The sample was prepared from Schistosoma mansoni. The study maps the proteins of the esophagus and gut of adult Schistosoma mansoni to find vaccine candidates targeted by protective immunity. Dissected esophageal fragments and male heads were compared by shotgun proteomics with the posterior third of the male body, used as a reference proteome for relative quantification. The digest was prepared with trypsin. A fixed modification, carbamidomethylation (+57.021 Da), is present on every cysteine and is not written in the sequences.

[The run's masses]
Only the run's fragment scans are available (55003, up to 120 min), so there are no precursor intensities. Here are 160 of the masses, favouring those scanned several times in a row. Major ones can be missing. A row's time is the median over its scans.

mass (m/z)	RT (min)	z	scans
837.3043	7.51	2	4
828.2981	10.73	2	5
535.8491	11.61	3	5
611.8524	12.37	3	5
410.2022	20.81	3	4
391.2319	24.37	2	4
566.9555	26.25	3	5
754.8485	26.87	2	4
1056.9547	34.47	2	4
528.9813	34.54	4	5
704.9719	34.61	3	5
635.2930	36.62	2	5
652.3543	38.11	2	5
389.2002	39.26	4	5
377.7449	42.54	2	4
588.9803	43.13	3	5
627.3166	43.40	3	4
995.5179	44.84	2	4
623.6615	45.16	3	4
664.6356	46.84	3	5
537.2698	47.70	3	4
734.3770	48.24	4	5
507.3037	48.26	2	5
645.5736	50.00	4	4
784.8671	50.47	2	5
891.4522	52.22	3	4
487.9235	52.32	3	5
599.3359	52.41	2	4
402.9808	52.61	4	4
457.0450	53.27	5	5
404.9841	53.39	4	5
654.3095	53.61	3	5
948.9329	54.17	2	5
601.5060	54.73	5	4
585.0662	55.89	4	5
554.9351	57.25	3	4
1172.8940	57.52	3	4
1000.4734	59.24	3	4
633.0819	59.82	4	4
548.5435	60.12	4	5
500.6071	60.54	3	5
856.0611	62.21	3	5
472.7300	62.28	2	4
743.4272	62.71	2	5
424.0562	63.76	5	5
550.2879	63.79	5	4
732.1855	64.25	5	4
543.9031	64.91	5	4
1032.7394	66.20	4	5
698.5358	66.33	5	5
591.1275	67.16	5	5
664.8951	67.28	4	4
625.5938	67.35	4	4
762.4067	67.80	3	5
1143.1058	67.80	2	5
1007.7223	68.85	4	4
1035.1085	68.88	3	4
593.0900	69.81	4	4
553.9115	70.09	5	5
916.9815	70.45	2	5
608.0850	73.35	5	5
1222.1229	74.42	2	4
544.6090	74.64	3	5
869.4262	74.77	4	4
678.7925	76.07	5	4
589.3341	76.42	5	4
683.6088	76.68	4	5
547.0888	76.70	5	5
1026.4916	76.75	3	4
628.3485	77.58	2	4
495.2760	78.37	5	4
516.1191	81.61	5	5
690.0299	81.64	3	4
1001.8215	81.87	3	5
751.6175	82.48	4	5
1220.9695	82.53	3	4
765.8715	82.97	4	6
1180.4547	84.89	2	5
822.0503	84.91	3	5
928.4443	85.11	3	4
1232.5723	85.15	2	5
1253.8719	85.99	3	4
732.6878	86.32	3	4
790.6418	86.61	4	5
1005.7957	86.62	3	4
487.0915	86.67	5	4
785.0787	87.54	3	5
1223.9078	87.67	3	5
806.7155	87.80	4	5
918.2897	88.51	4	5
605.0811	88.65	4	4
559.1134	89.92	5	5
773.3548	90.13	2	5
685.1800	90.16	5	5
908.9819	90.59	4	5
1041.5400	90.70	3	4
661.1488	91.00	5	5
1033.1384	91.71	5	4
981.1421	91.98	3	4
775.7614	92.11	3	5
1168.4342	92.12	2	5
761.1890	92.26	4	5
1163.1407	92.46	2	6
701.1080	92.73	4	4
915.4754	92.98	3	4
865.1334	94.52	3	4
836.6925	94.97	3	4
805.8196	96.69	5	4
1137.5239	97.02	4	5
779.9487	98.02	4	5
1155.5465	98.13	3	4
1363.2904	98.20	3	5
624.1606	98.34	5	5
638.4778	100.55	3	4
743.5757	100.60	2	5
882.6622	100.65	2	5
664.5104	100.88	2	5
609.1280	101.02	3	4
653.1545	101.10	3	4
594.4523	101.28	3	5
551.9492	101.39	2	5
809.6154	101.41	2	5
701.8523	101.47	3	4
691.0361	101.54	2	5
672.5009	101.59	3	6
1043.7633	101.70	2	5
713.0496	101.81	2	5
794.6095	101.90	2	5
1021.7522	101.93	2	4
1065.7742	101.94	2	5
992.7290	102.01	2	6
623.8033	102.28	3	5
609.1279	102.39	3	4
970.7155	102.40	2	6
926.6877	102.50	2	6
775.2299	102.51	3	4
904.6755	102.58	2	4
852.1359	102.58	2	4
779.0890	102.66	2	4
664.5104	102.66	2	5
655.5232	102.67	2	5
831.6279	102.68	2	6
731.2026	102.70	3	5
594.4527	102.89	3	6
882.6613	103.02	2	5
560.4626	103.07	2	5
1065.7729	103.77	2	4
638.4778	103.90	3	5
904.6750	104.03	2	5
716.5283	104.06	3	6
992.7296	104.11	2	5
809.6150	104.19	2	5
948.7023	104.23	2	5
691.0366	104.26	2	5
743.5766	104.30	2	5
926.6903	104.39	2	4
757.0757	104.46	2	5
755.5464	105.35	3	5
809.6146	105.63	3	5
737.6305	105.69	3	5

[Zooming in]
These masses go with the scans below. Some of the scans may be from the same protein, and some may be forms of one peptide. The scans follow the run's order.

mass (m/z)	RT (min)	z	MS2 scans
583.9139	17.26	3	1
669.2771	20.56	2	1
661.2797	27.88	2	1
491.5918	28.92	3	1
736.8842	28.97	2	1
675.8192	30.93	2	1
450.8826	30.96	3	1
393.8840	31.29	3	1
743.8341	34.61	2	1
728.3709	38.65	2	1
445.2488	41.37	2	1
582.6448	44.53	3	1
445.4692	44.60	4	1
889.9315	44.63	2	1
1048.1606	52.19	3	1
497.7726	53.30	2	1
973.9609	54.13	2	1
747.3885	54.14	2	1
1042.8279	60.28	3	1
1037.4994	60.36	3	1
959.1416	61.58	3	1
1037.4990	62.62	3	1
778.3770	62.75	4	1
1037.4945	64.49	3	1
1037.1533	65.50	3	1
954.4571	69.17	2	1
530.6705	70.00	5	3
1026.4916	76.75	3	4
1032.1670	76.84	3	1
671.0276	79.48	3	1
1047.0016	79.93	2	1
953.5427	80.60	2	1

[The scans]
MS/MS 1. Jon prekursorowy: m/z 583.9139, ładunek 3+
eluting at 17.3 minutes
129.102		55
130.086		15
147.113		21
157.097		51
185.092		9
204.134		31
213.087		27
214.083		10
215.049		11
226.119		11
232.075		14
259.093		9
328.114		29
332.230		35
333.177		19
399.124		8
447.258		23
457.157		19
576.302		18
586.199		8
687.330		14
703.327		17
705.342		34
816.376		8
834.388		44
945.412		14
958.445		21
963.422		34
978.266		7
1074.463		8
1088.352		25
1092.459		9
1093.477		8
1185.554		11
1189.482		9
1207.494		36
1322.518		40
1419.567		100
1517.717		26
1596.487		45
Peak identities:
mz,ion
147.11,y1
204.13,y2
332.23,y3
447.26,y4
576.30,y5
705.34,y6
834.39,y7
963.42,y8
1092.46,y9
1207.49,y10
1322.52,y11
1419.57,y12
157.10,b2
130.09,y1-NH3
687.33,y6-H2O
816.38,y7-H2O
945.41,y8-H2O
1074.46,y9-H2O
1189.48,y10-H2O
226.12,b3-H2O
129.10,a2
185.09,int SP
213.09,int PD
259.09,int EE
328.11,int PDD
457.16,int PDDE
586.20,int PDDEE
Possible identities:
* VGSSPDDEEEEEDKGK (prob. 99%)
Probable co-eluting peptide: ACSTNTRPSAPASDGEK (3+, m/z 583.60): b2 232.08, y3 333.18, y7 703.33, y10 958.45, y15 1517.72

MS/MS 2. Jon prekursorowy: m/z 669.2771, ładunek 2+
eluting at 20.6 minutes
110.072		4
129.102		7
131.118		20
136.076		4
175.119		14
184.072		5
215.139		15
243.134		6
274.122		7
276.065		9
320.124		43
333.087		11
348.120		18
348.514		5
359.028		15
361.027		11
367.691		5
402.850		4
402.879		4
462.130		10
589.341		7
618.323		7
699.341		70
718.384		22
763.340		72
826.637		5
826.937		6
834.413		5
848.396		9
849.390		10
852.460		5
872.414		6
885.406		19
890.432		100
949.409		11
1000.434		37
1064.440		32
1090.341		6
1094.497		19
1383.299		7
Peak identities:
mz,ion
175.12,y1
763.34,y6
949.41,y8
1064.44,y9
274.12,b2
699.34,y6-CH4SO
885.41,y8-CH4SO
1000.43,y9-CH4SO
333.09,int CDG
462.13,int CDGE
Possible identities:
* ICDGEPEM(ox)NTR (prob. 90%)

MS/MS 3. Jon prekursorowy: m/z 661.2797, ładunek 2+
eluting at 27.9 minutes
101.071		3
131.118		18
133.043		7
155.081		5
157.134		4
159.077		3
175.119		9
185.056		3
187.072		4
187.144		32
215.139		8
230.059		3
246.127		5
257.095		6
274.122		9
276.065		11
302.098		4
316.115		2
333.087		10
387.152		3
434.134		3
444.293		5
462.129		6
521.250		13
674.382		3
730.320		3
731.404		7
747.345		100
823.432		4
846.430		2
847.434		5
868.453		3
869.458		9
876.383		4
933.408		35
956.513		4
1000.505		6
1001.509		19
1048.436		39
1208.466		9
Relative to scan 2, the neutral mass is about 15.99 Da lighter. Shared peaks include scan 2's b2 and y1. Shifted by that mass: that scan's y6 to 747.35, y8 to 933.41, y9 to 1048.44.
Peak identities:
mz,ion
175.12,y1
521.25,y4
747.35,y6
876.38,y7
933.41,y8
1048.44,y9
1208.47,y10
274.12,b2
730.32,y6-NH3
246.13,a2
159.08,int GE-CO
187.07,int GE
276.07,int CD
302.10,int DGE
333.09,int CDG
462.13,int CDGE
133.04,Imm-C(cam)
Possible identities:
* ICDGEPEMNTR (prob. 99%)

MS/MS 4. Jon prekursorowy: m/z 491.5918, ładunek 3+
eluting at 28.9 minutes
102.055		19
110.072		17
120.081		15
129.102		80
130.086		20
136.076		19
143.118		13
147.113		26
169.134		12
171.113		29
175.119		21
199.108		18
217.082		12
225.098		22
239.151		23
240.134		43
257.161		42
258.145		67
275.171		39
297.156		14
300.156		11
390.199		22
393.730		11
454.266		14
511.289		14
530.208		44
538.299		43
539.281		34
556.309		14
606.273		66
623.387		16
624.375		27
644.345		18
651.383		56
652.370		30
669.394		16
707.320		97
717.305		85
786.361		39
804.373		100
Peak identities:
mz,ion
147.11,y1
275.17,y2
390.20,y3
606.27,y5
707.32,y6
804.37,y7
257.16,b2
556.31,b5
669.39,b6
129.10,y1-H2O
130.09,y1-NH3
258.15,y2-NH3
786.36,y7-H2O
239.15,b2-H2O
240.13,b2-NH3
120.08,b2-H2O 2+
538.30,b5-H2O
539.28,b5-NH3
651.38,b6-H2O
652.37,b6-NH3
143.12,int LG-CO
171.11,int LG
199.11,int PT
217.08,int SE
300.16,int ELG
530.21,int PTSED
102.06,Imm-E
Possible identities:
* QKELGLPTSEDQK (prob. 99%)

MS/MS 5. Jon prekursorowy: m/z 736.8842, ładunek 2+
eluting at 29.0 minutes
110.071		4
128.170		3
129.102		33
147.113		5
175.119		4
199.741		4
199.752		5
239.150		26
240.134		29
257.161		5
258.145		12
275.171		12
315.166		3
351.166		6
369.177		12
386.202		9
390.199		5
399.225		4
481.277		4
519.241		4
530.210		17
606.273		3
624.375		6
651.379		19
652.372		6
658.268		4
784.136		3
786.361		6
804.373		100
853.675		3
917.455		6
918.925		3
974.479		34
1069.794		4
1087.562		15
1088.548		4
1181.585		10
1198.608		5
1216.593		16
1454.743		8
Same neutral mass as scan 4, in a different charge state and at about the same time. Recurring here: that scan's b2, y1, y2, y3, y5 and y7.
Peak identities:
mz,ion
147.11,y1
275.17,y2
390.20,y3
519.24,y4
606.27,y5
804.37,y7
917.46,y8
974.48,y9
1087.56,y10
257.16,b2
386.20,b3
129.10,y1-H2O
258.15,y2-NH3
786.36,y7-H2O
239.15,b2-H2O
240.13,b2-NH3
369.18,b3-NH3
481.28,b4-H2O
651.38,b6-H2O
652.37,b6-NH3
399.23,int LPTS
530.21,int PTSED
658.27,int PTSEDQ
Possible identities:
* QKELGLPTSEDQK (prob. 99%)

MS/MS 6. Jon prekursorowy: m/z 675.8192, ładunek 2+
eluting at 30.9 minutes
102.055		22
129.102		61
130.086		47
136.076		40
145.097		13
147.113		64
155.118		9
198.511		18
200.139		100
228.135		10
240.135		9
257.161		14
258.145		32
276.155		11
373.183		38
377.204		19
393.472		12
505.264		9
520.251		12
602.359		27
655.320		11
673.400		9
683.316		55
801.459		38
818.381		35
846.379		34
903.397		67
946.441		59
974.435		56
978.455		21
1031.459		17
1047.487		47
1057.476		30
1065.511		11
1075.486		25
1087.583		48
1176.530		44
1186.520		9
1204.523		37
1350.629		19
Peak identities:
mz,ion
147.11,y1
276.16,y2
377.20,y3
505.26,y5
978.46,y8
373.18,b3
520.25,b4
683.32,b5
846.38,b6
903.40,b7
974.44,b8
1075.49,b9
1204.52,b10
129.10,y1-H2O
130.09,y1-NH3
258.15,y2-H2O
1176.53,y10-H2O
1057.48,b9-H2O
1186.52,b10-H2O
655.32,a5
818.38,a6
946.44,a8
1047.49,a9
1350.63,parent
102.06,Imm-E
136.08,Imm-Y
Possible identities:
* RTDFYYGATEK (prob. 99%)

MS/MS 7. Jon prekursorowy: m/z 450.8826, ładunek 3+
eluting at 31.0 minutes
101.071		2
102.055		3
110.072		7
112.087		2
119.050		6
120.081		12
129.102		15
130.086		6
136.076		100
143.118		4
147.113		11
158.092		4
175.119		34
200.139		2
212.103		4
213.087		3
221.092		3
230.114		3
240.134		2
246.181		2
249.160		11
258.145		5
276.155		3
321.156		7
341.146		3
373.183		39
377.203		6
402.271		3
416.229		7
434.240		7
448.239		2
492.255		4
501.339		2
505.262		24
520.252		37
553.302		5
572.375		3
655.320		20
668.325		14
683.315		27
The same neutral mass as scan 6, in a different charge state and at about the same time. Shared peaks include scan 6's b3, b4, b5, y1, y2, y3 and y5.
Peak identities:
mz,ion
147.11,y1
276.16,y2
377.20,y3
448.24,y4
505.26,y5
668.33,y6
373.18,b3
520.25,b4
683.32,b5
129.10,y1-H2O
130.09,y1-NH3
258.15,y2-H2O
492.26,a4
655.32,a5
212.10,int GAT-H2O
221.09,int YG
230.11,int GAT
102.06,Imm-E
112.09,Imm-R-NH3
120.08,Imm-F
136.08,Imm-Y
Possible identities:
* RTDFYYGATEK (prob. 99%)

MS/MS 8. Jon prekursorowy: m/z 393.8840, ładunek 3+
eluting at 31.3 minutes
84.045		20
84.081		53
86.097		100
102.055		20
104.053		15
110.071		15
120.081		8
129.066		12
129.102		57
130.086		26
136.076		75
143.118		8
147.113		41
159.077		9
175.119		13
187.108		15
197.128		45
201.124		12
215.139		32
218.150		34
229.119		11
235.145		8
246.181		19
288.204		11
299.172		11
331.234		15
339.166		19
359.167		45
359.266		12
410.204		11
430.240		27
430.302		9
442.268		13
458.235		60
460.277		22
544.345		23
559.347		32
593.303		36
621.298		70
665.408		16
Peak identities:
mz,ion
147.11,y1
218.15,y2
331.23,y3
460.28,y4
559.35,y5
359.17,b3
458.24,b4
621.30,b5
129.10,y1-H2O
130.09,y1-NH3
201.12,y2-NH3
442.27,y4-H2O
430.24,a4
593.30,a5
229.12,int VE
84.05,Imm-E-H2O
84.08,Imm-K-NH3
86.10,Imm-L/I
102.06,Imm-E
136.08,Imm-Y
Possible identities:
* SRDVYVEIAK (prob. 99%)

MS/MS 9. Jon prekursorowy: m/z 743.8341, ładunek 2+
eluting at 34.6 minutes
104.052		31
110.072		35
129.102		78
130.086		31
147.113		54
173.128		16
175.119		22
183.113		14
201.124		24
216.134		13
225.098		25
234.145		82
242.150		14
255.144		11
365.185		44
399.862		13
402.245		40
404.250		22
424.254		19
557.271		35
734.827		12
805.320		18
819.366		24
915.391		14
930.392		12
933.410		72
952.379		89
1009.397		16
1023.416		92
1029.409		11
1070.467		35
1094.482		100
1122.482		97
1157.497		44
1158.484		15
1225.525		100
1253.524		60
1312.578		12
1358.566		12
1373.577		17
Peak identities:
mz,ion
147.11,y1
234.15,y2
365.19,y3
819.37,y7
933.41,y8
1070.47,y9
1157.50,y10
1373.58,y12
201.12,b2
952.38,b8
1023.42,b9
1122.48,b10
1253.52,b11
129.10,y1-H2O
130.09,y1-NH3
216.13,y2-H2O
183.11,b2-H2O
173.13,a2
1094.48,a10
1225.53,a11
734.83,parent-H2O 2+
225.10,int SH
104.05,Imm-M
110.07,Imm-H
Possible identities:
* LSESHNFDAVMSK with a sodium ion in place of a proton (+21.982 Da); the site is not settled (prob. 90%)

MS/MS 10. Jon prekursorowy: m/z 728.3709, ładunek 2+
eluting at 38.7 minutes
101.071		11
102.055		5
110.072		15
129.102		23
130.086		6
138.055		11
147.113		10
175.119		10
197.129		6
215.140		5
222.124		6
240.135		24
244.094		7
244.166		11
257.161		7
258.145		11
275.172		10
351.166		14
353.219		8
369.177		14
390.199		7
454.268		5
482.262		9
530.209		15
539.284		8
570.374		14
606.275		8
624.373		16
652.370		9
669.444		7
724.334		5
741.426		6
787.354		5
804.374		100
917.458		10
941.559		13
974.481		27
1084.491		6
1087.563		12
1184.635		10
Compared with scan 4, this peptide measures about 17.03 Da lighter. Shared peaks include scan 4's y1, y2, y3, y5 and y7. Moved by the same mass: scan 4's b2 to 240.14, b5 to 539.28, b6 to 652.37.
Peak identities:
mz,ion
147.11,y1
275.17,y2
390.20,y3
606.28,y5
804.37,y7
917.46,y8
974.48,y9
1087.56,y10
240.14,b2
369.18,b3
482.26,b4
539.28,b5
652.37,b6
129.10,y1-H2O
130.09,y1-NH3
257.16,y2-H2O
258.15,y2-NH3
787.35,y7-NH3
222.12,b2-H2O
351.17,b3-H2O
454.27,a4
624.37,a6
244.09,int DQ
530.21,int PTSED
101.07,Imm-Q
102.06,Imm-E
Possible identities:
* (pyro)-QKELGLPTSEDQK (prob. 99%)
Probable co-eluting peptide: VDQNQSLTLNESGQVAVRPK (3+, m/z 728.39): y2 244.17, y5 570.37, y6 669.44, y9 941.56, y11 1184.64

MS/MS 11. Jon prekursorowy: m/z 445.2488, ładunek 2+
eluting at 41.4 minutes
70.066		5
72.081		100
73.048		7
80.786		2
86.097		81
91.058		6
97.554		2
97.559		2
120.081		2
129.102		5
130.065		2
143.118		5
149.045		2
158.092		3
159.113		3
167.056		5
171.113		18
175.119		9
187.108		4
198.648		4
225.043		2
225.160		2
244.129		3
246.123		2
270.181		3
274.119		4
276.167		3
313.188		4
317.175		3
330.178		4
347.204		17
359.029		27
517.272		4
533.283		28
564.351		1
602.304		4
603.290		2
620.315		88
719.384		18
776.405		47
Peak identities:
mz,ion
175.12,y1
276.17,y2
347.20,y3
533.28,y4
620.32,y5
719.38,y6
776.41,y7
171.11,b2
270.18,b3
158.09,y1-NH3
330.18,y3-NH3
602.30,y5-H2O
603.29,y5-NH3
143.12,a2
159.11,int VS-CO
187.11,int VS
244.13,int GVS
246.12,int SW-CO
274.12,int SW
72.08,Imm-V
86.10,Imm-L/I
Possible identities:
* LGVSWATR (prob. 99%)

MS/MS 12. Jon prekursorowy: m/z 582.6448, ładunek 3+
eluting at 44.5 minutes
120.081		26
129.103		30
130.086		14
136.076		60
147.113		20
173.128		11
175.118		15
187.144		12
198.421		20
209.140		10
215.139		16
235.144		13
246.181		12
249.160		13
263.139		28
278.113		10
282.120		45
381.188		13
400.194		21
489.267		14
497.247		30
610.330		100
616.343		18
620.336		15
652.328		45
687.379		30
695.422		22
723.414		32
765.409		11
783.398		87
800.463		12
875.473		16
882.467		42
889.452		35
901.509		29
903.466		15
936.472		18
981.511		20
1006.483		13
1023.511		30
Peak identities:
mz,ion
147.11,y1
246.18,y2
489.27,y4
652.33,y5
765.41,y6
936.47,y8
1023.51,y9
400.19,b3
497.25,b4
610.33,b5
723.41,b6
981.51,b9
129.10,y1-H2O
130.09,y1-NH3
1006.48,y9-NH3
616.34,y11-H2O 2+
695.42,a6
278.11,int YN
136.08,Imm-Y
Possible identities:
* NREPILSGNLYNEVK (prob. 99%)

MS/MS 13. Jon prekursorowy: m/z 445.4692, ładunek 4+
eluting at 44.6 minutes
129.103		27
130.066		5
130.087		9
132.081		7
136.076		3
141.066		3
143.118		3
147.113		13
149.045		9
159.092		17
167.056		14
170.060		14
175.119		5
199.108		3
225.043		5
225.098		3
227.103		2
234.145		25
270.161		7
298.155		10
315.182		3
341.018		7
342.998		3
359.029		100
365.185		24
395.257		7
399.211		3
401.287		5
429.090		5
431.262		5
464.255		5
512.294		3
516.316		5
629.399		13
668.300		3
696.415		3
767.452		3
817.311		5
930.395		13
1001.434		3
Relative to scan 9, the neutral mass is about 292.19 Da heavier. The peaks in common include scan 9's y1, y2 and y3.
Peak identities:
mz,ion
147.11,y1
234.15,y2
365.19,y3
464.26,y4
315.18,b2
129.10,y1-H2O
130.09,y1-NH3
298.16,b2-NH3
159.09,Imm-W
Possible identities:
* WKLSESHNFDAVMSK (prob. 90%)
Probable co-eluting peptide: GTAPEIAAIIHSR (3+, m/z 445.92): y1 175.12, y3 399.21, y4 512.29, y6 696.42, y7 767.45

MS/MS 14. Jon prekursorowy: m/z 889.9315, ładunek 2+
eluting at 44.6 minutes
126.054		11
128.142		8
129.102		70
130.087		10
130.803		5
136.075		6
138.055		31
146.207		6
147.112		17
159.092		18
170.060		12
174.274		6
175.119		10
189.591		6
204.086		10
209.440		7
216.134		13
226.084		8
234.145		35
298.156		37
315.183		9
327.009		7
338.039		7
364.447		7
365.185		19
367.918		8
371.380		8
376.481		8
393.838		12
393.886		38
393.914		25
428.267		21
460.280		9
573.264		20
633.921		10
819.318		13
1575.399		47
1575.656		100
Same neutral mass as scan 13, at another charge and at about the same time. Shared peaks include scan 13's b2, y1, y2 and y3.
Peak identities:
mz,ion
147.11,y1
234.15,y2
365.19,y3
315.18,b2
428.27,b3
129.10,y1-H2O
130.09,y1-NH3
216.13,y2-H2O
298.16,b2-NH3
159.09,Imm-W
Possible identities:
* WKLSESHNFDAVMSK (prob. 90%)

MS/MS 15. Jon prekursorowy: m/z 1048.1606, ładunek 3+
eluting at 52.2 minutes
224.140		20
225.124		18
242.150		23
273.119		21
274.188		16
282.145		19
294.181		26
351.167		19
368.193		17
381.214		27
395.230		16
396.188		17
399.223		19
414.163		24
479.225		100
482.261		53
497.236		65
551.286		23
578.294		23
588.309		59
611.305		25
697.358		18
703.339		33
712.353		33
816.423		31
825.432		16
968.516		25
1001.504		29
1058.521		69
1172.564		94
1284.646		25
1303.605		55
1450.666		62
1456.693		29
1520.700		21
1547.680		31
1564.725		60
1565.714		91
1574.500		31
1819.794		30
Peak identities:
mz,ion
294.18,y2
395.23,y3
482.26,y4
611.31,y5
712.35,y6
825.43,y7
1520.70,y13
242.15,b2
224.14,b2-H2O
225.12,b2-NH3
282.15,b3-NH3
396.19,b4-NH3
497.24,b5-NH3
697.36,b7-NH3
273.12,int GNT
399.22,int TVTP
Possible identities:
* QIGNTVTPTVTFTM(ox)DGDKM(diox)TMLTESTFK (prob. 20%)
* QIGNTVTPTVTFTM(ox)DGDKMTM(diox)LTESTFK (prob. 15%)

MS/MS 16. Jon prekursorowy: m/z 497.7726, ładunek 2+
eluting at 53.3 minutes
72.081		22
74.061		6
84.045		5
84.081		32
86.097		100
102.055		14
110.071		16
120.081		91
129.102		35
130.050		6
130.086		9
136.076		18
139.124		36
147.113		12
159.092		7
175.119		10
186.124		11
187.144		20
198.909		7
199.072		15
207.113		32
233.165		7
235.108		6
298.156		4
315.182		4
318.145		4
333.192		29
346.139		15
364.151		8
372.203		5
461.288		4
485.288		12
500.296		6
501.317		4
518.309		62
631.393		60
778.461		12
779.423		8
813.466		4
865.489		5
Peak identities:
mz,ion
147.11,y1
333.19,y2
461.29,y3
518.31,y4
631.39,y5
778.46,y6
865.49,y7
130.05,b1
364.15,b3
129.10,y1-H2O
130.09,y1-NH3
315.18,y2-H2O
500.30,y4-H2O
199.07,b2-H2O
346.14,b3-H2O
102.06,a1
186.12,int GK
207.11,int SF-CO
235.11,int SF
372.20,int GKW
485.29,int LGKW
84.08,Imm-K-NH3
86.10,Imm-L/I
120.08,Imm-F
159.09,Imm-W
Possible identities:
* (ac)-SSFLGKWK (prob. 99%)

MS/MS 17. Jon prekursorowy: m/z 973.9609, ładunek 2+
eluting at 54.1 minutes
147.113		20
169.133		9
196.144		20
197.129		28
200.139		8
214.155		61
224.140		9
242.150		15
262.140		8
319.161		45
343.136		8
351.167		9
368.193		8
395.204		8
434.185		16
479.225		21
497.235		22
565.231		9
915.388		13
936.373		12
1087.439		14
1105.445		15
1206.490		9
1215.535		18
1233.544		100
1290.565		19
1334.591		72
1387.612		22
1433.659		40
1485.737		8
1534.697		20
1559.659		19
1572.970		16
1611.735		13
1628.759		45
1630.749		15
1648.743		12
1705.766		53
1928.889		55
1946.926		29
Peak identities: none made
Possible identities: no peptide assigned

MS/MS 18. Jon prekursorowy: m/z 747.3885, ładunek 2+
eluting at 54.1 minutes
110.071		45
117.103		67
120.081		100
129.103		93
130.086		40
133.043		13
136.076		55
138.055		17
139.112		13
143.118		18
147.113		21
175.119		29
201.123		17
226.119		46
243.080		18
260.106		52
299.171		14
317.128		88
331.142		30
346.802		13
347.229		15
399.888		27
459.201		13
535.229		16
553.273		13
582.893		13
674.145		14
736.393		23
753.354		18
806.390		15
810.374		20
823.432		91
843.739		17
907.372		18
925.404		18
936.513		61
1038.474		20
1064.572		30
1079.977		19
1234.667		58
Peak identities:
mz,ion
147.11,y1
347.23,y3
736.39,y6
823.43,y7
936.51,y8
1064.57,y9
1234.67,y11
260.11,b2
317.13,b3
129.10,y1-H2O
130.09,y1-NH3
201.12,int IS
299.17,int GLQ
331.14,int CGL
459.20,int CGLQ
120.08,Imm-F
133.04,Imm-C(cam)
Possible identities:
* VCGLQISNQFSIK (prob. 90%)

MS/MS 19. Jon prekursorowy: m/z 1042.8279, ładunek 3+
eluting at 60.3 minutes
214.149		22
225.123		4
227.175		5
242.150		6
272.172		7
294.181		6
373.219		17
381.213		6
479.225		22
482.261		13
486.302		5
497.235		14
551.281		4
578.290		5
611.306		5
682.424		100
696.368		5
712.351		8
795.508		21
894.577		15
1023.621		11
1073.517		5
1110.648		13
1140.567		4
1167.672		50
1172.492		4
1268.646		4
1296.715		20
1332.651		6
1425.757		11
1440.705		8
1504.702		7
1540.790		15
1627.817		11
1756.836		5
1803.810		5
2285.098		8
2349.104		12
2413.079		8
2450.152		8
Peak identities:
mz,ion
294.18,y2
482.26,y4
611.31,y5
712.35,y6
1073.52,y9
1332.65,y11
1504.70,y13
2413.08,y21
242.15,b2
1140.57,y10-CH4SO
1268.65,y11-CH4SO
1440.71,y13-CH4SO
1803.81,y16-CH4SO
2349.10,y21-CH4SO
2450.15,y22-CH4SO
225.12,b2-NH3
497.24,b5-NH3
696.37,b7-H2O
Possible identities:
* QIGNTVTPTVTFTM(ox)DGDKMTM(ox)LTESTFK (prob. 85%)

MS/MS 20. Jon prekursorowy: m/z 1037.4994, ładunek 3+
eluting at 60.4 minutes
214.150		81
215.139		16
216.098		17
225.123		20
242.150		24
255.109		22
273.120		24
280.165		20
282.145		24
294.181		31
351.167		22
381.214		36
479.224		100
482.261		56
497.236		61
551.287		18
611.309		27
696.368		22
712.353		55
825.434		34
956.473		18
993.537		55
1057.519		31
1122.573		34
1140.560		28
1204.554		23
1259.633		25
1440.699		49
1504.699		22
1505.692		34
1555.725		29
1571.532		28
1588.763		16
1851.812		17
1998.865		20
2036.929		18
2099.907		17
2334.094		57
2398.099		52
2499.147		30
Against scan 19, this peptide measures about 15.99 Da lighter. Shared peaks include that scan's b2, y2, y4, y5, y6 and y13. Shifted by that mass: scan 19's y9 to 1057.52.
Peak identities:
mz,ion
294.18,y2
482.26,y4
611.31,y5
712.35,y6
825.43,y7
956.47,y8
1057.52,y9
1204.55,y10
1504.70,y13
1851.81,y16
1998.87,y17
2099.91,y18
242.15,b2
1140.56,y10-CH4SO
1440.70,y13-CH4SO
1555.73,y14-CH4SO
225.12,b2-NH3
282.15,b3-NH3
497.24,b5-NH3
696.37,b7-H2O
993.54,b10-H2O
1588.76,b15-H2O
2036.93,b19-NH3
215.14,int LT
216.10,int NT
255.11,int GNT-H2O
273.12,int GNT
1505.69,y13 isotope
Possible identities:
* QIGNTVTPTVTFTMDGDKM(ox)TMLTESTFK (prob. 90%)

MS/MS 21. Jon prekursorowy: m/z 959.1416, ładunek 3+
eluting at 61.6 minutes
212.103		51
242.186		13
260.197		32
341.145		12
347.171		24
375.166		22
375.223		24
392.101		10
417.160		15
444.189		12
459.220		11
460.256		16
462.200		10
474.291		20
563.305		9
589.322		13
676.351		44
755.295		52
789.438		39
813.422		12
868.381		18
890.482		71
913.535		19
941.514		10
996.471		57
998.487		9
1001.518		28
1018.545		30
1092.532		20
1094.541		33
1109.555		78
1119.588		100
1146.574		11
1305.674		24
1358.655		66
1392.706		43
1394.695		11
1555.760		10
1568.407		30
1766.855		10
Peak identities:
mz,ion
260.20,y2
375.22,y3
474.29,y4
589.32,y5
676.35,y6
789.44,y7
890.48,y8
1018.55,y9
1119.59,y10
1305.67,y11
1392.71,y12
1555.76,y13
1766.86,y15
242.19,b2
996.47,b10
1109.56,b11
1001.52,y9-NH3
1092.53,b11-NH3
212.10,int PN
341.15,int PNE
375.17,int PNY
417.16,int SDVD
462.20,int PNYS
Possible identities:
* LKPNEGNGADLPNYSWTQTLSDVDIK (prob. 99%)

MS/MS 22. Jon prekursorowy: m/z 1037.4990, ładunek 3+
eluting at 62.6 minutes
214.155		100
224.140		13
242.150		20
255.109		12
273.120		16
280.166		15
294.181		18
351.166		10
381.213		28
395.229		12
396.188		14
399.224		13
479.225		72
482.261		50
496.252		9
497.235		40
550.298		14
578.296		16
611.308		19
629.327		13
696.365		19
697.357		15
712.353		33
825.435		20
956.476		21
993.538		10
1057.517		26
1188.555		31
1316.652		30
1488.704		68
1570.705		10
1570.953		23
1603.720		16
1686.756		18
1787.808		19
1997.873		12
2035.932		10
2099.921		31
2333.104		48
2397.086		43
Same precursor as scan 20, but 2 min later. A modification may sit on another residue here, which would move the fragments between the two sites. Recurring here: scan 20's y2, y4, y5, y6, y7, y8, y9 and y18.
Peak identities:
mz,ion
294.18,y2
395.23,y3
482.26,y4
611.31,y5
712.35,y6
825.44,y7
956.48,y8
1057.52,y9
1188.56,y10
1316.65,y11
1488.70,y13
1603.72,y14
2099.92,y18
2397.09,y21
242.15,b2
1787.81,y16-CH4SO
2333.10,y21-CH4SO
224.14,b2-H2O
396.19,b4-NH3
496.25,b5-H2O
497.24,b5-NH3
696.37,b7-H2O
697.36,b7-NH3
993.54,b10-H2O
2035.93,b19-H2O
214.16,a2
255.11,int GNT-H2O
273.12,int GNT
399.22,int TVTP
Possible identities:
* QIGNTVTPTVTFTM(ox)DGDKMTMLTESTFK (prob. 99%)

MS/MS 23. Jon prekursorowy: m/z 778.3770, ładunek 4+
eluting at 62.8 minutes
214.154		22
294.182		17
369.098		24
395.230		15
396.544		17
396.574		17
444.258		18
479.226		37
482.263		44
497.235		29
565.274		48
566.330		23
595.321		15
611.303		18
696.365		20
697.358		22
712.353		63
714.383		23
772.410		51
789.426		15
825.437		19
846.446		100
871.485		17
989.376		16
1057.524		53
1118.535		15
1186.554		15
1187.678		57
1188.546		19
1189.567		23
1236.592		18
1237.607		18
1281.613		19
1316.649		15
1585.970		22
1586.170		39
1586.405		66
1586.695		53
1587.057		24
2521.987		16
The same neutral mass as scan 20, in a different charge state, but 2 min later. A modification may sit on another residue here, which would move the fragments between the two sites. Recurring here: scan 20's y2, y4, y5, y6, y7 and y9.
Peak identities:
mz,ion
294.18,y2
395.23,y3
482.26,y4
611.30,y5
712.35,y6
825.44,y7
1057.52,y9
1316.65,y11
714.38,b7
497.24,b5-NH3
595.32,b6-H2O
696.37,b7-H2O
697.36,b7-NH3
214.15,a2
Possible identities:
* QIGNTVTPTVTFTM(ox)DGDKMTMLTESTFK (prob. 75%)
* QIGNTVTPTVTFTMDGDKM(ox)TMLTESTFK (prob. 10%)
Probable co-eluting peptide: PNAIGIDLGTTYSCVGVFQHGK (3+, m/z 778.72): b6 566.33, y7 772.41, y8 871.49, y11 1281.61

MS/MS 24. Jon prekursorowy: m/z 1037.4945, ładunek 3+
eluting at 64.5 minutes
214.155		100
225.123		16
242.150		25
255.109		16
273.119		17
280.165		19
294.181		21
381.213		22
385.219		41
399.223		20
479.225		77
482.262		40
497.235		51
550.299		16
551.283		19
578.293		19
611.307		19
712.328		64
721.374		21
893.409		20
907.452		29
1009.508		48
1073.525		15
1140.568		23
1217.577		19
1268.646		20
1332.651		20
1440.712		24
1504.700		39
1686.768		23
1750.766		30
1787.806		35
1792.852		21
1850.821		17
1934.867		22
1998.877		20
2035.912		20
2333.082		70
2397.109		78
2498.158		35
The same precursor as scan 22, but 2 min later. A modification may sit on another residue here, which would move the fragments between the two sites. Shared peaks include that scan's b2, y2, y4, y5 and y21.
Peak identities:
mz,ion
294.18,y2
482.26,y4
611.31,y5
1073.53,y9
1332.65,y11
1504.70,y13
1750.77,y15
1998.88,y17
2397.11,y21
2498.16,y22
242.15,b2
1140.57,y10-CH4SO
1440.71,y13-CH4SO
1686.77,y15-CH4SO
225.12,b2-NH3
497.24,b5-NH3
214.16,a2
255.11,int GNT-H2O
273.12,int GNT
399.22,int TVTP
Possible identities:
* QIGNTVTPTVTFTMDGDKMTM(ox)LTESTFK (prob. 85%)
Probable co-eluting peptide: RIDPDDPTVILQCHMPPNEAQTASFNYQWSTIESGK (4+, m/z 1037.24): b3 385.22, b6 712.33, y7 721.37, y8 907.45

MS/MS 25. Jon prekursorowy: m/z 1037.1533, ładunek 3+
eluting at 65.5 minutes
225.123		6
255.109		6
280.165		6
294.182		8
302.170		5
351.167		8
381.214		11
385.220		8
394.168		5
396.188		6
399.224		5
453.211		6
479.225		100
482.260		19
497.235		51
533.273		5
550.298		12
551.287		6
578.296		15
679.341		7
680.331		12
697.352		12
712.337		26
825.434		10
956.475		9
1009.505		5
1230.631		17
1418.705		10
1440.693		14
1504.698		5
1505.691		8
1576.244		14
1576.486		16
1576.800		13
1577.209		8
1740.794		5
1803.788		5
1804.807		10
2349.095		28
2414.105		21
Compared with scan 24, the neutral mass is about 1.02 Da lighter. The peaks in common include scan 24's y2, y4 and y13.
Peak identities:
mz,ion
294.18,y2
482.26,y4
825.43,y7
956.48,y8
1504.70,y13
225.12,b2
396.19,b4
497.24,b5
697.35,b7
2349.10,y21-CH4SO
479.23,b5-H2O
578.30,b6-H2O
679.34,b7-H2O
680.33,b7-NH3
302.17,int TVT
399.22,int TVTP
1505.69,y13 isotope
Possible identities:
* (pyro)-QIGNTVTPTVTFTM(ox)DGDKM(ox)TMLTESTFK (prob. 85%)
* (pyro)-QIGNTVTPTVTFTM(ox)DGDKMTM(ox)LTESTFK (prob. 5%)

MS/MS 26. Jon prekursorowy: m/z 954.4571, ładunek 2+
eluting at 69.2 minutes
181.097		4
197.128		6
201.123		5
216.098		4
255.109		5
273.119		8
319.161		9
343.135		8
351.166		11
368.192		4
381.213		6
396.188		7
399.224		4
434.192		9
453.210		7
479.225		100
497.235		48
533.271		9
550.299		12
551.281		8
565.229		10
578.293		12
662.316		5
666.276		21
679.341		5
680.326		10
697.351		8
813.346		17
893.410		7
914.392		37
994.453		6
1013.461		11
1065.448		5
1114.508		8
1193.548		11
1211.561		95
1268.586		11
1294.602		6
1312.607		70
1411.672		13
Compared with scan 25, this peptide measures about 1201.54 Da lighter. The peaks in common include scan 25's b4, b5 and b7.
Peak identities:
mz,ion
319.16,y3
434.19,y4
565.23,y5
666.28,y6
813.35,y7
914.39,y8
1013.46,y9
1114.51,y10
1211.56,y11
1312.61,y12
1411.67,y13
396.19,b4
497.24,b5
697.35,b7
1193.55,y11-H2O
1294.60,y12-H2O
479.23,b5-H2O
578.29,b6-H2O
679.34,b7-H2O
680.33,b7-NH3
197.13,a2
368.19,a4
201.12,int TV
216.10,int NT
255.11,int GNT-H2O
273.12,int GNT
399.22,int TVTP
Possible identities:
* (pyro)-QIGNTVTPTVTFTMDGDK (prob. 99%)

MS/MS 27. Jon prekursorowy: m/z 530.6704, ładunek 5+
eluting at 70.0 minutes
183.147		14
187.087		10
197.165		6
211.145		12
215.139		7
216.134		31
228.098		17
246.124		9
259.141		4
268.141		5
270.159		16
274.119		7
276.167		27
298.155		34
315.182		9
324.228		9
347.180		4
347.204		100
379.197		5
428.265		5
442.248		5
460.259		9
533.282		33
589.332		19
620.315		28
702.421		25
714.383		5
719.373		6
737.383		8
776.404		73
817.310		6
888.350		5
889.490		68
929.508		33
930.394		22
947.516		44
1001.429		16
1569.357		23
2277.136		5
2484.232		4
Compared with scan 11, the neutral mass is about 1759.83 Da heavier. The peaks in common include scan 11's y2, y3, y4, y5 and y7.
Peak identities:
mz,ion
276.17,y2
347.20,y3
533.28,y4
620.32,y5
776.40,y7
889.49,y8
315.18,b2
428.27,b3
259.14,y2-NH3
298.16,b2-NH3
216.13,int SK
246.12,int SW-CO
274.12,int SW
460.26,int MSKL
Possible identities:
* WKLSESHNFDAVMSKLGVSWATR (prob. 90%)

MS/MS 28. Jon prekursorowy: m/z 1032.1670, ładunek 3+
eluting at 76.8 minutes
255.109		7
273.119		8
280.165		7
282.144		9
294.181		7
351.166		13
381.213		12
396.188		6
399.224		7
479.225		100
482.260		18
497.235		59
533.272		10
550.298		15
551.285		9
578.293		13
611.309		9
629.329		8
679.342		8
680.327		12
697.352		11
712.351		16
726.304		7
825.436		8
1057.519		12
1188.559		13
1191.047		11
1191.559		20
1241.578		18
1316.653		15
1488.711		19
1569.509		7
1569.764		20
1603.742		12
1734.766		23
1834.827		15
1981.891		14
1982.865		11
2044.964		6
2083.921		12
Relative to scan 24, this peptide measures about 15.98 Da lighter. Shared peaks include that scan's y2, y4 and y5. Moved by the same mass: that scan's y9 to 1057.52, y11 to 1316.65, y13 to 1488.71, y15 to 1734.77, y17 to 1982.87.
Peak identities:
mz,ion
294.18,y2
482.26,y4
611.31,y5
712.35,y6
825.44,y7
1057.52,y9
1188.56,y10
1316.65,y11
1488.71,y13
1603.74,y14
1734.77,y15
1982.87,y17
2083.92,y18
1191.05,y21 2+
1241.58,y22 2+
282.14,b3-NH3
396.19,b4-NH3
497.24,b5-NH3
697.35,b7-NH3
255.11,int GNT-H2O
273.12,int GNT
399.22,int TVTP
1191.56,y21 2+ isotope
Possible identities:
* QIGNTVTPTVTFTMDGDKMTMLTESTFK (prob. 99%)

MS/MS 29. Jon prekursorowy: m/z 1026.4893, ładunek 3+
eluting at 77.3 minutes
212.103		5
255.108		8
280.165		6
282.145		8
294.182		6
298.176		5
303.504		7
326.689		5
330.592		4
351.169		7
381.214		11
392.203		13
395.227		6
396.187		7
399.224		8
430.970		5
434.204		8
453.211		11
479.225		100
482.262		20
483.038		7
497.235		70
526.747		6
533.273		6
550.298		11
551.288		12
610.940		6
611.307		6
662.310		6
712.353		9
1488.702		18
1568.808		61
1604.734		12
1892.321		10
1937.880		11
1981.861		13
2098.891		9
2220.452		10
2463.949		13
Relative to scan 28, this peptide measures about 17.03 Da lighter. Shared peaks include scan 28's y2, y4, y5, y6 and y13.
Peak identities:
mz,ion
294.18,y2
395.23,y3
482.26,y4
611.31,y5
712.35,y6
1488.70,y13
282.15,b3
396.19,b4
497.24,b5
479.23,b5-H2O
280.17,int VTP-H2O
298.18,int VTP
399.22,int TVTP
Possible identities:
* (pyro)-QIGNTVTPTVTFTMDGDKMTMLTESTFK (prob. 90%)

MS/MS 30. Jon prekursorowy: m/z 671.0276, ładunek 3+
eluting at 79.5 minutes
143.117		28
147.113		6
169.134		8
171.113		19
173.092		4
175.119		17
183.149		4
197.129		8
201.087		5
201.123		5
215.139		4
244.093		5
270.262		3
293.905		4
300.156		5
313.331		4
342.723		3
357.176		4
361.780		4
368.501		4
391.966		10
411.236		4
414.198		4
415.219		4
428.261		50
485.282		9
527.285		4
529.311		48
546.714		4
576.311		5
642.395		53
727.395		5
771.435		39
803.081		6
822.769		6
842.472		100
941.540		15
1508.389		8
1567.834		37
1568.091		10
Peak identities:
mz,ion
175.12,y1
428.26,y4
529.31,y5
642.40,y6
771.44,y7
842.47,y8
941.54,y9
171.11,b2
300.16,b3
414.20,b4
527.29,b5
727.40,b7
411.24,y4-NH3
143.12,a2
169.13,int PV-CO
173.09,int AE-CO
197.13,int PV
201.09,int AE
201.12,int TV
215.14,int LT
244.09,int EN
357.18,int IEN
415.22,int AEIT
Possible identities:
* GIENLTVDDLVAEITPVGR (prob. 99%)

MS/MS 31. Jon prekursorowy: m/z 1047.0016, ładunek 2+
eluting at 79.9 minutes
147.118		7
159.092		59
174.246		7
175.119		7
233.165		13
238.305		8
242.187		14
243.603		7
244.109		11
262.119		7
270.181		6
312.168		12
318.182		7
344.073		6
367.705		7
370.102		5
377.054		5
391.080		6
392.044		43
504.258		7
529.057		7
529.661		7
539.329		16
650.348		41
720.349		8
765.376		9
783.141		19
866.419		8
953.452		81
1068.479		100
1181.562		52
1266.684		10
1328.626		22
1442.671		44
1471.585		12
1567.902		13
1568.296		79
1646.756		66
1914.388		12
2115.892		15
Peak identities:
mz,ion
175.12,y1
650.35,y6
866.42,y8
953.45,y9
1068.48,y10
1181.56,y11
1442.67,y13
1646.76,y15
504.26,b4
765.38,b6
1328.63,b11
233.17,a2
244.11,int WG
262.12,int FN
159.09,Imm-W
Possible identities:
* IFWGFNFIDSTDSSSITR (prob. 99%)

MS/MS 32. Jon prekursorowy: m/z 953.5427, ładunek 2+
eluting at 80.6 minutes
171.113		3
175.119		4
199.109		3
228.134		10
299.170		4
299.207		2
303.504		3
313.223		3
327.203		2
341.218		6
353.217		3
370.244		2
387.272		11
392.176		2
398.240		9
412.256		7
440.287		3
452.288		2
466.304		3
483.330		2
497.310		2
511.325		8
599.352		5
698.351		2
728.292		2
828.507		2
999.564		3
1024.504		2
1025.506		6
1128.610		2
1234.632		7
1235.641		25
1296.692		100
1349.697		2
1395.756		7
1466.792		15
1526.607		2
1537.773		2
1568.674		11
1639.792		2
Peak identities:
mz,ion
175.12,y1
387.27,y3
599.35,y5
999.56,y8
1128.61,y9
1296.69,y11
1395.76,y12
1466.79,y13
228.13,b3
341.22,b4
440.29,b5
511.33,b6
370.24,y3-NH3
313.22,a4
483.33,a6
171.11,int GL
698.35,int PAETLW
Possible identities:
* GGLIVAVPAETLWPDVLR (prob. 99%)

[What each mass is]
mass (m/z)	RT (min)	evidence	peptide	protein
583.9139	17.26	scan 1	VGSSPDDEEEEEDKGK	Nuclear migration protein nudC (G4LYV3)
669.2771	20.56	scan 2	ICDGEPEM(ox)NTR	Nuclear migration protein nudC (G4LYV3)
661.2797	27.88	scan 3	ICDGEPEMNTR	Nuclear migration protein nudC (G4LYV3)
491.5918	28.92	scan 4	QKELGLPTSEDQK	Nuclear migration protein nudC (G4LYV3)
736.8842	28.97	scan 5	QKELGLPTSEDQK	Nuclear migration protein nudC (G4LYV3)
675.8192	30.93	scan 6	RTDFYYGATEK	Nuclear migration protein nudC (G4LYV3)
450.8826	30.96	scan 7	RTDFYYGATEK	Nuclear migration protein nudC (G4LYV3)
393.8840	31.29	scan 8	SRDVYVEIAK	Nuclear migration protein nudC (G4LYV3)
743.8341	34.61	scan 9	LSESHNFDAVMSK and a sodium ion in place of a proton (+21.982 Da), position not fixed by the fragments	14 kDa fatty acid-binding protein (P29498)
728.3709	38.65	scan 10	(pyro)-QKELGLPTSEDQK	Nuclear migration protein nudC (G4LYV3)
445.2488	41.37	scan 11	LGVSWATR	14 kDa fatty acid-binding protein (P29498)
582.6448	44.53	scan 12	NREPILSGNLYNEVK	Nuclear migration protein nudC (G4LYV3)
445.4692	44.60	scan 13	WKLSESHNFDAVMSK	14 kDa fatty acid-binding protein (P29498)
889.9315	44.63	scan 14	WKLSESHNFDAVMSK	14 kDa fatty acid-binding protein (P29498)
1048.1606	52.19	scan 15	QIGNTVTPTVTFTM(ox)DGDKM(diox)TMLTESTFK (only a guess)	14 kDa fatty acid-binding protein (P29498), if the peptide is right
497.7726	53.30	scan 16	(ac)-SSFLGKWK	14 kDa fatty acid-binding protein (P29498)
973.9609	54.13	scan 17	unassigned	-
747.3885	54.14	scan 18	VCGLQISNQFSIK	Sortilin (A0A3Q0KU73)
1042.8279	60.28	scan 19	QIGNTVTPTVTFTM(ox)DGDKMTM(ox)LTESTFK	14 kDa fatty acid-binding protein (P29498)
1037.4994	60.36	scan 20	QIGNTVTPTVTFTMDGDKM(ox)TMLTESTFK	14 kDa fatty acid-binding protein (P29498)
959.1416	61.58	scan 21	LKPNEGNGADLPNYSWTQTLSDVDIK	Nuclear migration protein nudC (G4LYV3)
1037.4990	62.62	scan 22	QIGNTVTPTVTFTM(ox)DGDKMTMLTESTFK	14 kDa fatty acid-binding protein (P29498)
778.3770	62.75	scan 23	QIGNTVTPTVTFTM(ox)DGDKMTMLTESTFK (site uncertain)	14 kDa fatty acid-binding protein (P29498)
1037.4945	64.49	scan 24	QIGNTVTPTVTFTMDGDKMTM(ox)LTESTFK	14 kDa fatty acid-binding protein (P29498)
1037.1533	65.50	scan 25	(pyro)-QIGNTVTPTVTFTM(ox)DGDKM(ox)TMLTESTFK (site uncertain)	14 kDa fatty acid-binding protein (P29498)
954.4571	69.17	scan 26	(pyro)-QIGNTVTPTVTFTMDGDK	14 kDa fatty acid-binding protein (P29498)
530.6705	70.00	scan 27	WKLSESHNFDAVMSKLGVSWATR	14 kDa fatty acid-binding protein (P29498)
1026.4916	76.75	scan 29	(pyro)-QIGNTVTPTVTFTMDGDKMTMLTESTFK	14 kDa fatty acid-binding protein (P29498)
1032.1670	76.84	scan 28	QIGNTVTPTVTFTMDGDKMTMLTESTFK	14 kDa fatty acid-binding protein (P29498)
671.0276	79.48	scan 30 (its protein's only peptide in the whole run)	GIENLTVDDLVAEITPVGR	Transcription and mRNA export factor ENY2 (G4VNU0) (rests on one peptide)
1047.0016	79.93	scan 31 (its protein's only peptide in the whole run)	IFWGFNFIDSTDSSSITR	Inositol polyphosphate 1-phosphatase (A0A3Q0KCT6) (rests on one peptide)
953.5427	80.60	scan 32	GGLIVAVPAETLWPDVLR	Sortilin (A0A3Q0KU73)

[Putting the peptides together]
- Scans 1, 2, 3, 4, 5, 6, 7, 8, 10, 12 and 21: 7 peptides of Nuclear migration protein nudC (G4LYV3). These scans cover residues 32-42, 137-178, 189-198, 207-221, 251-261 and 290-302 of its 325 residues.
- Scans 9, 11, 13, 14, 16, 19, 20, 22, 23, 24, 25, 26, 27, 28 and 29: 7 peptides of 14 kDa fatty acid-binding protein (P29498). These scans cover residues 2-58 of its 133 residues. Scan 15 may belong here too.
- Scans 18 and 32: 2 peptides of Sortilin (A0A3Q0KU73). These scans cover residues 553-565 and 626-643 of its 1298 residues.